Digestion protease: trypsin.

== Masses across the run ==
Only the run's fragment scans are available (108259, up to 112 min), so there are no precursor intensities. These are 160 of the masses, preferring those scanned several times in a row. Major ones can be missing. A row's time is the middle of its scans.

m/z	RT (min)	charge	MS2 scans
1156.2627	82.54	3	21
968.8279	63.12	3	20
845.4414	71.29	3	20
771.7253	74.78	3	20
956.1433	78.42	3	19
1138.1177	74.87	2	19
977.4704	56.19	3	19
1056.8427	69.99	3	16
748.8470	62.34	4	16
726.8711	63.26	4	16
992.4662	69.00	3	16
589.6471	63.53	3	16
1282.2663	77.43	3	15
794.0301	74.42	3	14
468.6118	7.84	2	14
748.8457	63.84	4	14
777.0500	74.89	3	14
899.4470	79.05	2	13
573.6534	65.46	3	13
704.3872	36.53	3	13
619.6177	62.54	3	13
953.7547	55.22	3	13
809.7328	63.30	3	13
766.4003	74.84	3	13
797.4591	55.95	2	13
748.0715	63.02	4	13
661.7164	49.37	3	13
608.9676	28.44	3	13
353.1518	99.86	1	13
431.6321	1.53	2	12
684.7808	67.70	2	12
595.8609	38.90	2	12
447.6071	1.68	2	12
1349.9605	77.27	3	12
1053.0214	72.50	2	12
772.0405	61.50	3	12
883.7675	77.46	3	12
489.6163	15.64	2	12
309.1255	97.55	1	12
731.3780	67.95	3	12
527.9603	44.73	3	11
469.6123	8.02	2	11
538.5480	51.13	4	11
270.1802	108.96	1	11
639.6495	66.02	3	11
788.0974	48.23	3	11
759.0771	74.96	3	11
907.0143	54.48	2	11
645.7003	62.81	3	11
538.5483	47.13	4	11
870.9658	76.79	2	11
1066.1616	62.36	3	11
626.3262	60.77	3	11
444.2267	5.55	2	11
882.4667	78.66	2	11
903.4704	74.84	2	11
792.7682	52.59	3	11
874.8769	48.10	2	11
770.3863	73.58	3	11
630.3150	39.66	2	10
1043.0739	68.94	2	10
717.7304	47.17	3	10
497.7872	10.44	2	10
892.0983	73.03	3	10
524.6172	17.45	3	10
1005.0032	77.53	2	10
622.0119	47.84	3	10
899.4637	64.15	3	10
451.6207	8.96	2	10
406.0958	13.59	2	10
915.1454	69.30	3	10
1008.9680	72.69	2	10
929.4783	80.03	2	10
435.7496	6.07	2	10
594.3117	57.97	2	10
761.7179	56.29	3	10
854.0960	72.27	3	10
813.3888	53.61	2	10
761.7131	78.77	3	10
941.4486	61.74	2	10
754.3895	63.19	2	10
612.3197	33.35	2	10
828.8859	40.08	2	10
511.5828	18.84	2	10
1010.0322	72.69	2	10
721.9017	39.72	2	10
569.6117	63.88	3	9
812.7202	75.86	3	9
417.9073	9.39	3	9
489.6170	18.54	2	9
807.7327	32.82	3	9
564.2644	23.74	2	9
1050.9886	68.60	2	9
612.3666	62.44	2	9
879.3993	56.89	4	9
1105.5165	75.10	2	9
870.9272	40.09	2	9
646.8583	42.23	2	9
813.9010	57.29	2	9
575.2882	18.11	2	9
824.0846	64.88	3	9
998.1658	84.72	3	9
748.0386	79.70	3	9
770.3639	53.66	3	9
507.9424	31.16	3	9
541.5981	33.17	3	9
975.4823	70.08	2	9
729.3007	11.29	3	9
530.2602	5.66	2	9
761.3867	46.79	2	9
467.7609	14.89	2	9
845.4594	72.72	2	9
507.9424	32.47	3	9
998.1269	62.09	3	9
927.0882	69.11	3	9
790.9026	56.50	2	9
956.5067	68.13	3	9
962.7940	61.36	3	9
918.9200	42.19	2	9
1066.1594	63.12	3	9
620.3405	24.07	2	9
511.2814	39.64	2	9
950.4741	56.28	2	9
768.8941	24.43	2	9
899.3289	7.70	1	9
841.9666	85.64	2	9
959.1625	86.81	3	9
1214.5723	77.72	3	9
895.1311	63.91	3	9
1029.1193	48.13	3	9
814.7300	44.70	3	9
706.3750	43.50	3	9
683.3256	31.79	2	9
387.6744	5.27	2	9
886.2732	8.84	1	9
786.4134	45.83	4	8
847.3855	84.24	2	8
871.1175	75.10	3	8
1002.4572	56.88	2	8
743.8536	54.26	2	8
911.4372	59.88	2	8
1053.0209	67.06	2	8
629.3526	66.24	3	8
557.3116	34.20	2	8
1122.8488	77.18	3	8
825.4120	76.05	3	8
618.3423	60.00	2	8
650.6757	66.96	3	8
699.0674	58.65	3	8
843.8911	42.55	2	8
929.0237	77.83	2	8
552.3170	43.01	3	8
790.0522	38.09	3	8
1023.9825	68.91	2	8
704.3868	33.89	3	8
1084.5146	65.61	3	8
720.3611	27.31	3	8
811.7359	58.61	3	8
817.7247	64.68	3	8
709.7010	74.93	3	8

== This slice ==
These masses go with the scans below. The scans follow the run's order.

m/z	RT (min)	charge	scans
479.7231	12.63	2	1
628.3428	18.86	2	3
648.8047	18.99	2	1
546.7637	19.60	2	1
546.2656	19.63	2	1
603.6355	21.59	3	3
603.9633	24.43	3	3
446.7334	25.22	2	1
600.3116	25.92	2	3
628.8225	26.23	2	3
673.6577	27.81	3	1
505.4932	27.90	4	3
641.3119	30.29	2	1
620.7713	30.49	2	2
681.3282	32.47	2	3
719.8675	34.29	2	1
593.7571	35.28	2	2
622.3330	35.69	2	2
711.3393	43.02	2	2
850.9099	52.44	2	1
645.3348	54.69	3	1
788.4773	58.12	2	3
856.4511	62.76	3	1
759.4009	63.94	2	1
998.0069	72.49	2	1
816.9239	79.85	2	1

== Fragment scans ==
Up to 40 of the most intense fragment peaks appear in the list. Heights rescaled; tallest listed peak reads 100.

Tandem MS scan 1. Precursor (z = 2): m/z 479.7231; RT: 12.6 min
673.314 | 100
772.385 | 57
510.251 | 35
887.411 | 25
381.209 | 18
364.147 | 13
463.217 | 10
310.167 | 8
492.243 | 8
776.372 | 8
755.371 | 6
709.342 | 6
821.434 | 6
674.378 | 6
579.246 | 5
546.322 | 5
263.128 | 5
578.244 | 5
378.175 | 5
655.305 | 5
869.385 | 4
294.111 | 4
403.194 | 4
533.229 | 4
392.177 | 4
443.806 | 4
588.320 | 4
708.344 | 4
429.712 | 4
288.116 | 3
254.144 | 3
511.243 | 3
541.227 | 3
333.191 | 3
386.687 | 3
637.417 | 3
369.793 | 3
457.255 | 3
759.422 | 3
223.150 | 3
Top candidate: ADVYEAYK - 99%
Labelled peaks: YEA internal (364.147) | y6-NH3²⁺ (378.175) | y3 (381.209) | VYE internal (392.177) | VYEA internal (463.217) | y4-H2O (492.243) | y4 (510.251) | b5 (578.244) | y5-H2O (655.305) | y5 (673.314) | y6-NH3 (755.371) | y6 (772.385) | y7-H2O (869.385) | y7 (887.411)

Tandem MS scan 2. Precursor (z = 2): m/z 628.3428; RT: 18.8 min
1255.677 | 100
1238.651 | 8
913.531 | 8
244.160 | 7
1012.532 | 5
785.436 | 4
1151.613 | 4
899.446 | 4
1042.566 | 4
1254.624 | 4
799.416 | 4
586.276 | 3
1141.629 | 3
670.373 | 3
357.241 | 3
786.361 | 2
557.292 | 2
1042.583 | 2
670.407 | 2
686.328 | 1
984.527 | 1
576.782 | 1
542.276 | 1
Top candidate: NVEKDAELLPK - 99%
Labelled peaks: b5 (586.276) | y6 (670.407) | y7 (785.436) | b7 (786.361) | b8 (899.446) | y8 (913.531) | a9 (984.527) | b9 (1012.532) | y9 (1042.583) | y10 (1141.629) | precursor (1255.677)

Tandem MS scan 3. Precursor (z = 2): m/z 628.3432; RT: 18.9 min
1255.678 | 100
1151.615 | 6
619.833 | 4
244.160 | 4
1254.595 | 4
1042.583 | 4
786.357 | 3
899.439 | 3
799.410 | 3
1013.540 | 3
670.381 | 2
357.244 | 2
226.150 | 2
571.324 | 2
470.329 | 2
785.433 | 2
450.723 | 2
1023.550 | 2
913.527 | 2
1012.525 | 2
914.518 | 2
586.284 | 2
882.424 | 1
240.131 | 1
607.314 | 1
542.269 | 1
Same precursor as scan 2 and at about the same time. Recurring here: that scan's b5, b7, b8, b9, y7 and y8.
Top candidate: NVEKDAELLPK - 99%
Labelled peaks: y2 (244.160) | y3 (357.244) | y4 (470.329) | y10²⁺ (571.324) | b5 (586.284) | precursor-NH3²⁺ (619.833) | y7 (785.433) | b7 (786.357) | b8-NH3 (882.424) | b8 (899.439) | y8 (913.527) | b9 (1012.525) | precursor (1255.678)

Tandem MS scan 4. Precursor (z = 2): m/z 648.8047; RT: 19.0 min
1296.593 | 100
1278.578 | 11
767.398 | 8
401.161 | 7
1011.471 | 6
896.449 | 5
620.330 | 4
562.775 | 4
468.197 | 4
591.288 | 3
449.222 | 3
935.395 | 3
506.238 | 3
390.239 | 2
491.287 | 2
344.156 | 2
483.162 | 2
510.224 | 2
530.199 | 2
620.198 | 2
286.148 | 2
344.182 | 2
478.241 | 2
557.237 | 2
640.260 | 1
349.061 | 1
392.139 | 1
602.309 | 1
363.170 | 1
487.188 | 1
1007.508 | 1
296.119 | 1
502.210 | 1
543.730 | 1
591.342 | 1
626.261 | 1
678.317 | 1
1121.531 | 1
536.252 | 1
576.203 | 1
Top candidate: DGLDEFETSKR - 99%
Labelled peaks: y3 (390.239) | DEF internal (392.139) | b4 (401.161) | y4 (491.287) | a5 (502.210) | y8²⁺ (506.238) | b5 (530.199) | y9²⁺ (562.775) | y10²⁺ (591.288) | y5-H2O (602.309) | y5 (620.330) | y6 (767.398) | y7 (896.449) | y8 (1011.471) | precursor (1296.593)

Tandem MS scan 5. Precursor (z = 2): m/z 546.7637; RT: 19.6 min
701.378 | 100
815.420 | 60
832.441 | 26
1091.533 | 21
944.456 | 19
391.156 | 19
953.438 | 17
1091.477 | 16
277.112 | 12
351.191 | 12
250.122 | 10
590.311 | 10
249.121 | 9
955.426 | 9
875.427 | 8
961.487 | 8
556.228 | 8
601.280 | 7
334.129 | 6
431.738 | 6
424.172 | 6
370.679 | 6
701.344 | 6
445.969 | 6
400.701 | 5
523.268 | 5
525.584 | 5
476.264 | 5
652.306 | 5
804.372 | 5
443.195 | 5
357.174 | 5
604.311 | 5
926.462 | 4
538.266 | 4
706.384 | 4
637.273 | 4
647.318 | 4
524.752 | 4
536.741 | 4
Top candidate: FENPQDTLK at M+1 - 90%
Labelled peaks: a2 (249.121) | b2 (277.112) | y6²⁺ (351.191) | b3 (391.156) | y4 (476.264) | y6 (701.378) | y7 (815.420) | y8-H2O (926.462) | y8 (944.456)

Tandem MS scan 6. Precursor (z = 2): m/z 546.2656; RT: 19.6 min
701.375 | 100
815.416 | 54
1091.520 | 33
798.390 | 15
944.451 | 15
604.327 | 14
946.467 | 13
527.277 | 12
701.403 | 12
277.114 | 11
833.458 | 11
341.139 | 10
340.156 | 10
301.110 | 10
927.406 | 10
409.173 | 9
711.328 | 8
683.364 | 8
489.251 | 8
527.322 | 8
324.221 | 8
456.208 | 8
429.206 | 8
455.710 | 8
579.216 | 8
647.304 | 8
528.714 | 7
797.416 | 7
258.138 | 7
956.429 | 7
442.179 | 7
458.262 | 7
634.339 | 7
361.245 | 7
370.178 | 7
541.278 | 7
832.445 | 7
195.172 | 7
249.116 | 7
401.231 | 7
Top candidate: FENPQDTLK - 95%
Labelled peaks: a2 (249.116) | b2 (277.114) | NPQ internal (340.156) | ENP internal (341.139) | y3 (361.245) | y4-H2O (458.262) | y5 (604.327) | y6-H2O (683.364) | y6 (701.375) | y7-H2O (797.416) | y7-NH3 (798.390) | y7 (815.416) | b8-H2O (927.406) | y8 (944.451) | precursor (1091.520)

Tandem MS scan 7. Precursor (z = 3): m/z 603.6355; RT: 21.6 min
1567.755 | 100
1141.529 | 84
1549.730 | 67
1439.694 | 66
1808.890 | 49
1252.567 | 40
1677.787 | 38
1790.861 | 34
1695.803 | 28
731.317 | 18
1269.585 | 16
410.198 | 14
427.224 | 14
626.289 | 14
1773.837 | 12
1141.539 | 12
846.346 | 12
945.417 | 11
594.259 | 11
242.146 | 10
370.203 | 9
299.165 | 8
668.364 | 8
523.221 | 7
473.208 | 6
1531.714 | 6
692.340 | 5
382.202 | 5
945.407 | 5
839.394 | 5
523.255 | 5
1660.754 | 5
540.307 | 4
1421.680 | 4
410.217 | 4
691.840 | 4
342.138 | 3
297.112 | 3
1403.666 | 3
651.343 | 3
Top candidate: LQQGLQPVVDHATC(cam)SR - 99%
Labelled peaks: b2 (242.146) | b3 (370.203) | b4-NH3 (410.198) | b4 (427.224) | y8²⁺ (473.208) | y4 (523.221) | y14³⁺ (523.255) | b5 (540.307) | y5 (594.259) | y11-H2O²⁺ (626.289) | b6-NH3 (651.343) | b6 (668.364) | y12²⁺ (691.840) | y12²⁺ iso1 (692.340) | y6 (731.317) | y15-H2O²⁺ (839.394) | y7 (846.346) | y8 (945.417) | y10 (1141.539) | y11-NH3 (1252.567) | y11 (1269.585) | y13-H2O (1421.680) | y13 (1439.694) | y14-H2O (1549.730) | y14 (1567.755) | y15-H2O (1677.787) | y15 (1695.803) | precursor (1808.890)

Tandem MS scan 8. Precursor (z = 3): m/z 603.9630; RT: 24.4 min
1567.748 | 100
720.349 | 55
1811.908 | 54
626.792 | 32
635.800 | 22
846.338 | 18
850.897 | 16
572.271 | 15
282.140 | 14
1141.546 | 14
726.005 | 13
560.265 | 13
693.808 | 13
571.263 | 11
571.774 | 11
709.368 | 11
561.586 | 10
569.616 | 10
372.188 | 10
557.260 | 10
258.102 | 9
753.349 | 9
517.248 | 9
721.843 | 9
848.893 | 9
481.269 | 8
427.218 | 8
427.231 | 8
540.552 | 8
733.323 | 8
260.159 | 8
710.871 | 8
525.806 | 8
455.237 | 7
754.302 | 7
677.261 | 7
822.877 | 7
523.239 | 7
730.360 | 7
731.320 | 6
Top candidate: LQ(deam)QGLQPVVDHATC(cam)SR - 45% / LQQ(deam)GLQPVVDHATC(cam)SR - 15% / LQQGLQ(deam)PVVDHATC(cam)SR - 15% / LQQGLQPVVDHATC(cam)SR at M+1 - 10%
Labelled peaks, assuming the first: y4 (523.239) | y10²⁺ (571.263) | y11-NH3²⁺ (626.792) | y13²⁺ (720.349) | y6 (731.320) | y7 (846.338) | y15²⁺ (848.893) | y10 (1141.546) | y14 (1567.748)

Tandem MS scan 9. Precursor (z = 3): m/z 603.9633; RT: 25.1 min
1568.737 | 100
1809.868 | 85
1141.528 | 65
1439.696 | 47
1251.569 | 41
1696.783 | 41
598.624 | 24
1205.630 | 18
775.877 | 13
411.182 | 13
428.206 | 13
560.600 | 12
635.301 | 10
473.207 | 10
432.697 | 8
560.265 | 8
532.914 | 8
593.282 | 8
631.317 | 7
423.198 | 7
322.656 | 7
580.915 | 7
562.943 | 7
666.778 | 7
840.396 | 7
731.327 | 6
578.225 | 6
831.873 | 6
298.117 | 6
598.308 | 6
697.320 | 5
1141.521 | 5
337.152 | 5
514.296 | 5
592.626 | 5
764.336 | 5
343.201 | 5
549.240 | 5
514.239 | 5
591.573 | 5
Compared with scan 7, this peptide measures about 0.98 Da heavier. Recurring here: scan 7's y6, y8²⁺, y10 and y13. Shifted by that mass: that scan's b4 to 428.206, y15 to 1696.783.
Top candidate: LQ(deam)QGLQPVVDHATC(cam)SR - 80% / LQQ(deam)GLQPVVDHATC(cam)SR - 10%
Labelled peaks, assuming the first: a3 (343.201) | b4-NH3 (411.182) | b4 (428.206) | y8²⁺ (473.207) | y9-NH3²⁺ (514.239) | y11²⁺ (635.301) | y6 (731.327) | y14-NH3²⁺ (775.877) | y15-NH3²⁺ (840.396) | y10 (1141.528) | y11-H2O (1251.569) | y13 (1439.696) | y15 (1696.783) | precursor (1809.868)

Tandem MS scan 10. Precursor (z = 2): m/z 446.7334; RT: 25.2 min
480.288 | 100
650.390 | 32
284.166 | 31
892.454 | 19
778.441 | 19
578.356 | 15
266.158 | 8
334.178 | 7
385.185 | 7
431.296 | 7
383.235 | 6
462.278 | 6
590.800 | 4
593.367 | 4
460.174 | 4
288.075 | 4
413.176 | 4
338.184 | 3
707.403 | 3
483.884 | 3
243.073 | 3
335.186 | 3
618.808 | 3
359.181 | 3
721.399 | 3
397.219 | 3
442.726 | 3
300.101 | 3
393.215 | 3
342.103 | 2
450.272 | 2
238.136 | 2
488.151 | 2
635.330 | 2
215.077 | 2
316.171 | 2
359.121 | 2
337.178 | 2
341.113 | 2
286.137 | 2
Top candidate: (pyro)-QMGLPVHK - 85%
Labelled peaks: b2 (243.073) | y2-H2O (266.158) | y2 (284.166) | b3 (300.101) | y3 (383.235) | a4 (385.185) | b4 (413.176) | y4-H2O (462.278) | y4 (480.288) | y5 (593.367) | y6 (650.390) | precursor (892.454)

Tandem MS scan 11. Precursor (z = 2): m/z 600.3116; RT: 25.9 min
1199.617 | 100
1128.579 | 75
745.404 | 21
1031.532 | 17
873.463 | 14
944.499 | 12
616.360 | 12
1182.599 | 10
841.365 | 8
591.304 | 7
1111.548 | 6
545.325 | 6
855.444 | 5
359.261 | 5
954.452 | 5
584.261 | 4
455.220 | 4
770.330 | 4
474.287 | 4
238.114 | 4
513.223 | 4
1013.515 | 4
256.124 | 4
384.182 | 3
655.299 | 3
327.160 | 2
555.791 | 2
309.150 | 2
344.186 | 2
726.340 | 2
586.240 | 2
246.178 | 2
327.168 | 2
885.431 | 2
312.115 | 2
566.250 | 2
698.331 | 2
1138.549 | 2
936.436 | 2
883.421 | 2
Top candidate: APSAQEAADLVK - 99%
Labelled peaks: b3-H2O (238.114) | y2 (246.178) | b3 (256.124) | b4-H2O (309.150) | b4 (327.168) | y3 (359.261) | PSAQ internal (384.182) | b5 (455.220) | y4 (474.287) | PSAQE internal (513.223) | y5 (545.325) | y11-H2O²⁺ (555.791) | b6-H2O (566.250) | b6 (584.261) | precursor-H2O²⁺ (591.304) | y6 (616.360) | b7 (655.299) | b8 (726.340) | y7 (745.404) | b9 (841.365) | y8-H2O (855.444) | y8 (873.463) | b10-H2O (936.436) | y9 (944.499) | b10 (954.452) | y10-H2O (1013.515) | y10 (1031.532) | y11-NH3 (1111.548) | y11 (1128.579) | precursor (1199.617)

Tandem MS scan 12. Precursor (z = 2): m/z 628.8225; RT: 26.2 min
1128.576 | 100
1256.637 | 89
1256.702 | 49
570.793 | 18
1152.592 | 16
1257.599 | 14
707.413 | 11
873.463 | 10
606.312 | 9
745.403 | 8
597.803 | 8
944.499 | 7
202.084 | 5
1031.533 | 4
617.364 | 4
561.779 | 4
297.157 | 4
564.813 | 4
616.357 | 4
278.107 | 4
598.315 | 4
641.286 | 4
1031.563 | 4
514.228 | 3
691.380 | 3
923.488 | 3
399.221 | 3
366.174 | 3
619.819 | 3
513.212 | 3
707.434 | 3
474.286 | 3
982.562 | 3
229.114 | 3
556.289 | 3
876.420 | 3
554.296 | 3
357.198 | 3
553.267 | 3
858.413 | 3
Compared with scan 11, the neutral mass is about 57.02 Da heavier. Shared peaks include that scan's y4, y6, y7, y8, y9, y10 and y11. Moved by the same mass: that scan's b6 to 641.286.
Top candidate: (cam)-APSAQEAADLVK - 90%
Labelled peaks: b4-H2O (366.174) | ADLV internal (399.221) | y4 (474.286) | y11-NH3²⁺ (556.289) | y6 (616.357) | precursor-H2O²⁺ (619.819) | b6 (641.286) | y7 (745.403) | y8 (873.463) | y9 (944.499) | y10 (1031.533) | y11 (1128.576) | precursor (1256.637)

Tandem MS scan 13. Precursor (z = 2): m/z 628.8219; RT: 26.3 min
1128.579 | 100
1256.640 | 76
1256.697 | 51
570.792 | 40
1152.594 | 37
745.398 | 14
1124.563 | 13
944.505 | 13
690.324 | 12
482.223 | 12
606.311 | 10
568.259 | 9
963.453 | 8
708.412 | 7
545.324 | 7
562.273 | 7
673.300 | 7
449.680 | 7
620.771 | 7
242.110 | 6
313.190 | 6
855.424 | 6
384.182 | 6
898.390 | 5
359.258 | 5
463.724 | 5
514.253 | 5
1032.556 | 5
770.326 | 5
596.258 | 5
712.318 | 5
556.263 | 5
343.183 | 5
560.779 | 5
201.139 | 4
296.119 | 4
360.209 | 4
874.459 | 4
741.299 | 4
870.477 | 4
The same precursor as scan 12 and at about the same time. Recurring here: that scan's y7, y9 and y11.
Top candidate: (cam)-APSAQEAADLVK - 90%
Labelled peaks: y3 (359.258) | b4 (384.182) | y5 (545.324) | b7 (712.318) | y7 (745.398) | b9 (898.390) | y9 (944.505) | y11 (1128.579) | precursor (1256.640)

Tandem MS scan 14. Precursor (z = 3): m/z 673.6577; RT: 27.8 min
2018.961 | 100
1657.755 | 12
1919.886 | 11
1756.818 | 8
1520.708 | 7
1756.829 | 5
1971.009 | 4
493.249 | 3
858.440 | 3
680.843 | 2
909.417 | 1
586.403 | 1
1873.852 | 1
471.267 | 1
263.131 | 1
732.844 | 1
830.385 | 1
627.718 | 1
Top candidate: VYVHC(cam)FLDGRDTPPASGK - 90%
Labelled peaks: y10²⁺ (493.249) | y13²⁺ (680.843) | y14 (1520.708) | b14 (1657.755) | y16 (1756.829) | y17 (1919.886) | precursor (2018.961)

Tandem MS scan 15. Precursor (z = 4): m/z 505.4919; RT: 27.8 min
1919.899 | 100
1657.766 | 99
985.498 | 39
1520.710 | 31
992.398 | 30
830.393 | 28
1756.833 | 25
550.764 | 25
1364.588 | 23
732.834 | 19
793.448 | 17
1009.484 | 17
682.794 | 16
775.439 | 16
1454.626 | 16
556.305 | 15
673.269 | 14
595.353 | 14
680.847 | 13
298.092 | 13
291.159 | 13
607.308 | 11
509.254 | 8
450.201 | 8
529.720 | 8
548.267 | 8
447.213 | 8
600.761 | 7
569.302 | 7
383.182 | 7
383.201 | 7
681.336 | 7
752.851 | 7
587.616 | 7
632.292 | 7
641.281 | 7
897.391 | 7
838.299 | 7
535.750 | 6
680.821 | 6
The same neutral mass as scan 14, in a different charge state and at about the same time. The peaks in common include scan 14's b14, y13²⁺, y14, y16 and y17.
Top candidate: VYVHC(cam)FLDGRDTPPASGK - 99%
Labelled peaks: y11²⁺ (550.764) | y6 (556.305) | y12²⁺ (607.308) | b5-H2O (641.281) | y13²⁺ (680.847) | y10 (985.498) | y14 (1520.710) | b14 (1657.766) | y16 (1756.833) | y17 (1919.899)

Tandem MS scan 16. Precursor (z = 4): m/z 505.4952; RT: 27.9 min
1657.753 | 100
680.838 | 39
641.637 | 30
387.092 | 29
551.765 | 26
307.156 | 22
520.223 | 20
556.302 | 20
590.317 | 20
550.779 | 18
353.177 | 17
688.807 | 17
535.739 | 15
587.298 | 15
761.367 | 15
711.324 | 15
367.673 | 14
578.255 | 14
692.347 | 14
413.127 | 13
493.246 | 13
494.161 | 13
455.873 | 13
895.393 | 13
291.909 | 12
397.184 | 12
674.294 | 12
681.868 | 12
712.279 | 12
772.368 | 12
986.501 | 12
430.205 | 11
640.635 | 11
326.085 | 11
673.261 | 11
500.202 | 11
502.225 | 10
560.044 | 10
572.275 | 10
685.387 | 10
Same neutral mass as scan 14, in a different charge state and at about the same time. The peaks in common include that scan's b14, y10²⁺ and y13²⁺.
Top candidate: VYVHC(cam)FLDGRDTPPASGK - 90%
Labelled peaks: PPAS internal (353.177) | y10²⁺ (493.246) | y6 (556.302) | y17³⁺ (640.635) | y13²⁺ (680.838) | y8 (772.368) | b14 (1657.753)

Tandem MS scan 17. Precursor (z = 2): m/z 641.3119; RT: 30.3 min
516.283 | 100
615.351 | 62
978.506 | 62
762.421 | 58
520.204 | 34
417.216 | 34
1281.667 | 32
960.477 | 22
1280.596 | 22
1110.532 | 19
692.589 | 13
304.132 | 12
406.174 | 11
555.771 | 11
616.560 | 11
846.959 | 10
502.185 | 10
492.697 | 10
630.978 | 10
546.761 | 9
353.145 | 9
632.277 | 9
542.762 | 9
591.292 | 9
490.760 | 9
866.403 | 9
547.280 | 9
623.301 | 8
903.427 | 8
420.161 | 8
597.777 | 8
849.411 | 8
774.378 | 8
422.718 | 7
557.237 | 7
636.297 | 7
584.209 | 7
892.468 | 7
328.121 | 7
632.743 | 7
Top candidate: TAMSEFVVQNR - 99%
Labelled peaks: b3 (304.132) | y3 (417.216) | b5-H2O (502.185) | y4 (516.283) | b5 (520.204) | y9-NH3²⁺ (546.761) | y5 (615.351) | y6 (762.421) | y8-H2O (960.477) | y8 (978.506)

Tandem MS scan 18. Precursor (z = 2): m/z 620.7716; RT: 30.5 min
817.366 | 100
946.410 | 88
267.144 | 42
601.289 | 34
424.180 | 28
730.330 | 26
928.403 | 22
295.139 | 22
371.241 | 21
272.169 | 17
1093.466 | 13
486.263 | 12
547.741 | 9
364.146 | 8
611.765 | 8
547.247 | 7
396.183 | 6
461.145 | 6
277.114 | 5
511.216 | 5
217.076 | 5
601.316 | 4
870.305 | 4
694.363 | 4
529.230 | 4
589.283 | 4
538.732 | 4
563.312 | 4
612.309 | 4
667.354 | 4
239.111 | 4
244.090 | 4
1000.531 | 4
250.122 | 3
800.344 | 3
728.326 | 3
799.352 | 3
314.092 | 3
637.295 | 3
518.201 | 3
Top candidate: not identified

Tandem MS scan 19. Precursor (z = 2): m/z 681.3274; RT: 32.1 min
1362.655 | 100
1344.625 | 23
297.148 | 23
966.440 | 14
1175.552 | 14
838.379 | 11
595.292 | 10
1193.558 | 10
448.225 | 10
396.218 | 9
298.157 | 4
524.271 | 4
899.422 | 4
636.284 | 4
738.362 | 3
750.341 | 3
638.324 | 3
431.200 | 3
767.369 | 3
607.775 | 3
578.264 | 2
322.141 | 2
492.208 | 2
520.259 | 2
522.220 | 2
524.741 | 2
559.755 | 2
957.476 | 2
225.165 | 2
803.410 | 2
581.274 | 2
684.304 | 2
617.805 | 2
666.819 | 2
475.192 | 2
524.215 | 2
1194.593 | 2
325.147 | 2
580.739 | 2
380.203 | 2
Top candidate: PAQVQNEFWSR - 99%
Labelled peaks: b3 (297.148) | b4 (396.218) | y3-NH3 (431.200) | y3 (448.225) | b5 (524.271) | y8-NH3²⁺ (524.741) | y4-NH3 (578.264) | y4 (595.292) | b6 (638.324) | b7-NH3 (750.341) | b7 (767.369) | y6 (838.379) | y7 (966.440) | y9-H2O (1175.552) | y9 (1193.558)

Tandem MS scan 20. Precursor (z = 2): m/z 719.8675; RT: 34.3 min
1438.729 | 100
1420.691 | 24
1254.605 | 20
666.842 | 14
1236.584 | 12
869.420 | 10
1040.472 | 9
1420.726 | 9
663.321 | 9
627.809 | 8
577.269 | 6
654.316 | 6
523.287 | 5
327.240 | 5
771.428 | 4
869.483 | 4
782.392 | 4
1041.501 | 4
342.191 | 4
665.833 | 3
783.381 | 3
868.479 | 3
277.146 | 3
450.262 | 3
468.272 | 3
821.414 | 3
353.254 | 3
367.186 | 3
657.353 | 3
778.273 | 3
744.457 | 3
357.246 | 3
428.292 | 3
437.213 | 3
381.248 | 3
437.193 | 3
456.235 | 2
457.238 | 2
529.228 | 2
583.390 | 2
Top candidate: LATLGNSAGMYGGVK - 99%
Labelled peaks: b4-H2O (381.248) | y5 (523.287) | y13²⁺ (627.809) | y6 (654.316) | b7 (657.353) | y14²⁺ (663.321) | y8 (782.392) | y9 (869.420) | y11 (1040.472) | y13-H2O (1236.584) | y13 (1254.605) | precursor (1438.729)

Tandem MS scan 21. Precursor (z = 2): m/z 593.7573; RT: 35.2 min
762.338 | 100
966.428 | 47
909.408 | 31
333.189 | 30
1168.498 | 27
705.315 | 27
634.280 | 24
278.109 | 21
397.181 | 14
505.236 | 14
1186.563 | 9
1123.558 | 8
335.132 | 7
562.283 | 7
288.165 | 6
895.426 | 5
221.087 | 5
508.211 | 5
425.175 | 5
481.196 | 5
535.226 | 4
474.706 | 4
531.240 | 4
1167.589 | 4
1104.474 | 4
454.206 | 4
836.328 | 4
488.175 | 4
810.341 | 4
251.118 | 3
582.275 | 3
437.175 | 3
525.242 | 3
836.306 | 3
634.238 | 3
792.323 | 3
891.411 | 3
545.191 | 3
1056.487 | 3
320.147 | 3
Top candidate: GYGFGAEGDWK - 99%
Labelled peaks: b2 (221.087) | b3 (278.109) | y2 (333.189) | a4 (397.181) | b4 (425.175) | y9-H2O²⁺ (474.706) | EGDW internal (488.175) | y4 (505.236) | b6-H2O (535.226) | y5 (634.280) | y6 (705.315) | y7 (762.338) | b9-H2O (836.328) | y8-H2O (891.411) | y8 (909.408) | y9 (966.428)

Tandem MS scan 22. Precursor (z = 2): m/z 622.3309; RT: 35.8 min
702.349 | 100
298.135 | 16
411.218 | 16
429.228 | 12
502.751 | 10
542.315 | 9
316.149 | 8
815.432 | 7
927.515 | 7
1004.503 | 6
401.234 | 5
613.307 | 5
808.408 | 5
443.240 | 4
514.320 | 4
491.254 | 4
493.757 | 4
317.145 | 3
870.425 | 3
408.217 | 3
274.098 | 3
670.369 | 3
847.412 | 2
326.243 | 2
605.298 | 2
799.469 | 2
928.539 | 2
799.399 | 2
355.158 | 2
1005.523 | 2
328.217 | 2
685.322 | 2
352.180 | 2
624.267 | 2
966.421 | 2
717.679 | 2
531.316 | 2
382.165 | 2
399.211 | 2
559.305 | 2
Top candidate: DVTLLPNTSGAR - 90%
Labelled peaks: b3-H2O (298.135) | b3 (316.149) | TSGA internal (317.145) | y8-H2O²⁺ (399.211) | a4 (401.234) | y8²⁺ (408.217) | b4-H2O (411.218) | b4 (429.228) | y5 (491.254) | a5 (514.320) | b5 (542.315) | y6 (605.298) | y7-NH3 (685.322) | y7 (702.349) | y8 (815.432)

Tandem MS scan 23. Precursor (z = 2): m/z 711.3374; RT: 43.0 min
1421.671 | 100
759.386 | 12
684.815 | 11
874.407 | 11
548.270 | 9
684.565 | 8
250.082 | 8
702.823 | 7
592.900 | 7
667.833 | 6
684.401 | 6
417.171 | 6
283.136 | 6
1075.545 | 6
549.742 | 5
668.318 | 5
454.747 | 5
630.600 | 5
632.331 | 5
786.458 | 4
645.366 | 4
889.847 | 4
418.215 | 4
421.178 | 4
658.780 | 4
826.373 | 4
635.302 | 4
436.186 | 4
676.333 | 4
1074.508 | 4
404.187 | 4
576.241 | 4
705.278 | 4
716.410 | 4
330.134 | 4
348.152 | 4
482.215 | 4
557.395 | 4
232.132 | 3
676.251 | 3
Top candidate: SPYSIDQNVWGR - 90%
Labelled peaks: b3 (348.152) | b4-H2O (417.171) | y3 (418.215) | b5 (548.270) | y11²⁺ (667.833) | precursor-NH3²⁺ (702.823) | y6 (759.386) | y7 (874.407) | y9 (1074.508) | precursor (1421.671)

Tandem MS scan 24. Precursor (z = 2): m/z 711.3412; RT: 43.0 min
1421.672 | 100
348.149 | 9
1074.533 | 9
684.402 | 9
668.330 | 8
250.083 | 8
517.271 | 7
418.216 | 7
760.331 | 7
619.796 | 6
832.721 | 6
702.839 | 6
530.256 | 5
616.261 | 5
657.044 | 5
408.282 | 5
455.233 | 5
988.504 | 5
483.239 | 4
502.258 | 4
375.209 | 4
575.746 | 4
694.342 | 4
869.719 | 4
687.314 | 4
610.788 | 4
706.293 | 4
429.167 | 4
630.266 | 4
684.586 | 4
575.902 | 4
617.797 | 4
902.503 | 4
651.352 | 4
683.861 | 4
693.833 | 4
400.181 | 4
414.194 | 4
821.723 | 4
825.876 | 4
Top candidate: SPYSIDQNVWGR - 60%
Labelled peaks: b3 (348.149) | y3 (418.216) | b5-H2O (530.256) | y10-NH3²⁺ (610.788) | precursor-NH3²⁺ (702.839) | y9 (1074.533) | precursor (1421.672)

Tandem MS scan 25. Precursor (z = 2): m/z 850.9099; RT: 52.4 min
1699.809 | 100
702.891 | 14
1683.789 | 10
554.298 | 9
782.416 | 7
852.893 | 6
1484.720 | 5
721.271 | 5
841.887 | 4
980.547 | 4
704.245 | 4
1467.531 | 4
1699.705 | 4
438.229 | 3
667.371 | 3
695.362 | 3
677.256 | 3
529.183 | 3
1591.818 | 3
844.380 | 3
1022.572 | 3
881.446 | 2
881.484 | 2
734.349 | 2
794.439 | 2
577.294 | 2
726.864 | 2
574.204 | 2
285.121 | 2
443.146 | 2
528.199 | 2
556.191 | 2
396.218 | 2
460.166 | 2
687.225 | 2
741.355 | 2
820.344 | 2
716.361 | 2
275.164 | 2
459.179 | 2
Top candidate: TDENNFVVDLHLER - 99%
Labelled peaks: b4-NH3 (443.146) | b4 (460.166) | y4 (554.298) | b5-H2O (556.191) | b5 (574.204) | b6-NH3 (704.245) | b6 (721.271) | y12-NH3²⁺ (734.349) | y6 (782.416) | b7 (820.344) | y7 (881.484) | y8 (980.547) | y12 (1484.720)

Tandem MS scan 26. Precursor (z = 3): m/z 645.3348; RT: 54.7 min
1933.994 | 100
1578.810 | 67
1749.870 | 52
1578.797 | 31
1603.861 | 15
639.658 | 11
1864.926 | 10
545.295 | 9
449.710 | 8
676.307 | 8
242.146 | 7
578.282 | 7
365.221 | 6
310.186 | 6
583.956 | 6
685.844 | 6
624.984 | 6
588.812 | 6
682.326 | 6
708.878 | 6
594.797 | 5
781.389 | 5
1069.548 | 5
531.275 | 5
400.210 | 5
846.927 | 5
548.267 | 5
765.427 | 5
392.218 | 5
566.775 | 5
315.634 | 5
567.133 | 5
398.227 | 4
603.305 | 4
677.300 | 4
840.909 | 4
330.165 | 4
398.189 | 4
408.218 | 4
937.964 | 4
Top candidate: AIGNPLYHWSHLELQR - 90%
Labelled peaks: b3 (242.146) | y6²⁺ (398.227) | y4 (545.295) | y14³⁺ (583.956) | y9-NH3²⁺ (594.797) | y9²⁺ (603.305) | precursor-NH3³⁺ (639.658) | y12-NH3²⁺ (781.389) | y13²⁺ (846.927) | y12 (1578.810) | y14 (1749.870) | precursor (1933.994)

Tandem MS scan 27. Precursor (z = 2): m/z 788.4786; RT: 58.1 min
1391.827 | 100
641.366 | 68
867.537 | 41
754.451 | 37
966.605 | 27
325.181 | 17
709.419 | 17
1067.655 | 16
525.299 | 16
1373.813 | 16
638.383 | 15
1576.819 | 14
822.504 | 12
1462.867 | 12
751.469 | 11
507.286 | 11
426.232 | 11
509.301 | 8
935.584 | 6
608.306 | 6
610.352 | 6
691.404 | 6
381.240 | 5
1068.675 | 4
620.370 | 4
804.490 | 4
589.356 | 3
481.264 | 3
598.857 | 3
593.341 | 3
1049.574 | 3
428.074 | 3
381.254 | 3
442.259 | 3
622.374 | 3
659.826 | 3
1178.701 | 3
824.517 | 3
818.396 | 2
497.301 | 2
Top candidate: IAPVQTVIIPIQQR - 99%
Labelled peaks: PVQT internal (426.232) | b5 (509.301) | PVQTV internal (525.299) | y10-H2O²⁺ (589.356) | b6 (610.352) | PVQTVI internal (638.383) | y5 (641.366) | b7-H2O (691.404) | b7 (709.419) | y6 (754.451) | b8-H2O (804.490) | b8 (822.504) | y7 (867.537) | b9 (935.584) | y8 (966.605) | y9 (1067.655) | y12-H2O (1373.813) | y12 (1391.827) | y13 (1462.867)

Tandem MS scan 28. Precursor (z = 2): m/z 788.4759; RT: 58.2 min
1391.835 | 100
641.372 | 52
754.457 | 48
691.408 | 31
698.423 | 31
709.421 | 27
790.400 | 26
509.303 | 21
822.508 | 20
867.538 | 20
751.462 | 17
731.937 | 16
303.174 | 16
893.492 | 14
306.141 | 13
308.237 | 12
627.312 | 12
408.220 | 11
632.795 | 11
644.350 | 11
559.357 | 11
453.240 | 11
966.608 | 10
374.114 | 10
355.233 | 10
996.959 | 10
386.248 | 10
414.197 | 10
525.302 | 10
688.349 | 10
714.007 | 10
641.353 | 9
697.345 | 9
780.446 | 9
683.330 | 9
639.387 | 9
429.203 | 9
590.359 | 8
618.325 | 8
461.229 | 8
Same precursor as scan 27 and at about the same time. Recurring here: that scan's b5, b7, b8, y5, y6, y7, y8 and y12.
Top candidate: IAPVQTVIIPIQQR - 99%
Labelled peaks: y2 (303.174) | b5 (509.303) | PVQTV internal (525.302) | y11-NH3²⁺ (639.387) | y5 (641.372) | b7-H2O (691.408) | b7 (709.421) | y13²⁺ (731.937) | y6 (754.457) | b8 (822.508) | y7 (867.538) | y8 (966.608) | y12 (1391.835)

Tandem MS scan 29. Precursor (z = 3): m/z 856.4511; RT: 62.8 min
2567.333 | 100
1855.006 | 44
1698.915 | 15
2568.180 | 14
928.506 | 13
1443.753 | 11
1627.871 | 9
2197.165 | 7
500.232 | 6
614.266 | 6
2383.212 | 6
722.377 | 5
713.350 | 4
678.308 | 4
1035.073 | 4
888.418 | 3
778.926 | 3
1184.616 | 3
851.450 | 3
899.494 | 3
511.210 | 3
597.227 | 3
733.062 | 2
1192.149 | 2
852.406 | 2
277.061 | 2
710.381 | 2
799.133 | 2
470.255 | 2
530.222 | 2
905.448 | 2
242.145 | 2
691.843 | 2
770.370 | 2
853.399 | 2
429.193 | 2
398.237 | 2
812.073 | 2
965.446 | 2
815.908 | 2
Top candidate: ALGEENVGVAALPTINIGGKDC(cam)QLK - 90%
Labelled peaks: INIG internal (398.237) | b5 (500.232) | b7 (713.350) | y13²⁺ (722.377) | b8 (770.370) | y14²⁺ (778.926) | b9-NH3 (852.406) | y8-NH3 (888.418) | y17²⁺ (899.494) | y8 (905.448) | y13 (1443.753) | y15 (1627.871) | y16 (1698.915) | y18 (1855.006) | y21 (2197.165) | y23 (2383.212) | precursor (2567.333)

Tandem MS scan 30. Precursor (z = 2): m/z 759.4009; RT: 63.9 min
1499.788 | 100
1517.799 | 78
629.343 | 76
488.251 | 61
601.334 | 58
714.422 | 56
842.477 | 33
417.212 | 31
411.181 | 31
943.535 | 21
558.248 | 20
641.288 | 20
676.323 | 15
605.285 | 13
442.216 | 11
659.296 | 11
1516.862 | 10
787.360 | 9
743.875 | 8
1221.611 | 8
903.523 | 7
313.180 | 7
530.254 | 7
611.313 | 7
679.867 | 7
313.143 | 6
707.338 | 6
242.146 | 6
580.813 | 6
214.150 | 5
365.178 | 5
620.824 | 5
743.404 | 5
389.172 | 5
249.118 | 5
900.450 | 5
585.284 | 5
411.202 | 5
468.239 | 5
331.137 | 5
Top candidate: QLADFTQLLANQR - 99%
Labelled peaks: a2 (214.150) | b2 (242.146) | b3 (313.180) | b4-NH3 (411.181) | y3 (417.212) | y4 (488.251) | b5-NH3 (558.248) | y5 (601.334) | b6-NH3 (659.296) | b6 (676.323) | y6 (714.422) | b7-NH3 (787.360) | y7 (842.477) | b8-NH3 (900.450) | y8 (943.535) | precursor (1517.799)

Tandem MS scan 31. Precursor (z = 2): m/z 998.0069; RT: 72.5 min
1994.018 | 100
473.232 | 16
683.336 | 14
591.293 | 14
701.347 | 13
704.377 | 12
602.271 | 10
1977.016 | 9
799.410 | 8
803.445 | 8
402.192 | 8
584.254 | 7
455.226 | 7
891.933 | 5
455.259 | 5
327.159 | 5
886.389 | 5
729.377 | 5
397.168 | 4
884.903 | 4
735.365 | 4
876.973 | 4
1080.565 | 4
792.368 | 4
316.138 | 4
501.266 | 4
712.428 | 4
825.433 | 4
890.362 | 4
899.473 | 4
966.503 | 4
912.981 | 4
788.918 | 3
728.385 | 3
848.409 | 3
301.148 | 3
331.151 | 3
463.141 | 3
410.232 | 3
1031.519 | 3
Top candidate: TAGTAAEVTINYVITDVEK - 98%
Labelled peaks: AGTA internal (301.148) | b5 (402.192) | b6-H2O (455.226) | b6 (473.232) | b7-H2O (584.254) | y5 (591.293) | b7 (602.271) | b8-H2O (683.336) | b8 (701.347) | y6 (704.377) | y14-NH3²⁺ (788.918) | y7 (803.445) | y8 (966.503) | y9 (1080.565)

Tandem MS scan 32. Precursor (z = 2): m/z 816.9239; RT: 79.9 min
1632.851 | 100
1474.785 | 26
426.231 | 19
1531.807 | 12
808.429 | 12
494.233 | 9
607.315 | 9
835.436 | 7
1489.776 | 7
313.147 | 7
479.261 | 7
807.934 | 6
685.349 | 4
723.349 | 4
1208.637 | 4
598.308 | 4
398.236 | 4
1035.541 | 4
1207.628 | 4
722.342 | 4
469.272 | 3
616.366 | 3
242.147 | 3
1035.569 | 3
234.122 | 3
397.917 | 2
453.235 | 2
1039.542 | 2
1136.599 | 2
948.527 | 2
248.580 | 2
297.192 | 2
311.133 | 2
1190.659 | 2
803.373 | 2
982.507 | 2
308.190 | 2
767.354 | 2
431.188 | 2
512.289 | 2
Top candidate: TGPGIATSLIDLGDRF - 99%
Labelled peaks: GIA internal (242.147) | b4 (313.147) | a5 (398.236) | b5 (426.231) | b6-H2O (479.261) | y4 (494.233) | b7 (598.308) | y5 (607.315) | b8 (685.349) | y6 (722.342) | precursor-H2O²⁺ (807.934) | precursor-NH3²⁺ (808.429) | y7 (835.436) | y8 (948.527) | y9 (1035.541) | y10 (1136.599) | y11 (1207.628) | y11 iso1 (1208.637) | y14 (1474.785) | y15 (1531.807) | precursor (1632.851)

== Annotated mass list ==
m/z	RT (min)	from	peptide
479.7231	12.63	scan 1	ADVYEAYK
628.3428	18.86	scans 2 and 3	NVEKDAELLPK
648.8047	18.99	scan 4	DGLDEFETSKR
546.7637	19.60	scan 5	FENPQDTLK at M+1
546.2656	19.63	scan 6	FENPQDTLK
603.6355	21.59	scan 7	LQQGLQPVVDHATC(cam)SR
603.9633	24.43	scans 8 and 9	LQ(deam)QGLQPVVDHATC(cam)SR (site uncertain)
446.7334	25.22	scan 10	(pyro)-QMGLPVHK
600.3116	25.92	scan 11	APSAQEAADLVK
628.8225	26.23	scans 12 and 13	(cam)-APSAQEAADLVK
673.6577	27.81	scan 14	VYVHC(cam)FLDGRDTPPASGK
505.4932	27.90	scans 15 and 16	VYVHC(cam)FLDGRDTPPASGK
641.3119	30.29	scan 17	TAMSEFVVQNR
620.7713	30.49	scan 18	unassigned
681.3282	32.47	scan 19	PAQVQNEFWSR
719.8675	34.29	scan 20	LATLGNSAGMYGGVK
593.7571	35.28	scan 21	GYGFGAEGDWK
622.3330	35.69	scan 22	DVTLLPNTSGAR
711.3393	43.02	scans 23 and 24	SPYSIDQNVWGR
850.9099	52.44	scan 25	TDENNFVVDLHLER
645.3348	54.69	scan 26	AIGNPLYHWSHLELQR
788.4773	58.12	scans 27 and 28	IAPVQTVIIPIQQR
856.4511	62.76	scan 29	ALGEENVGVAALPTINIGGKDC(cam)QLK
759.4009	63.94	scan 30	QLADFTQLLANQR
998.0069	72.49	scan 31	TAGTAAEVTINYVITDVEK
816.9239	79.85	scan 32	TGPGIATSLIDLGDRF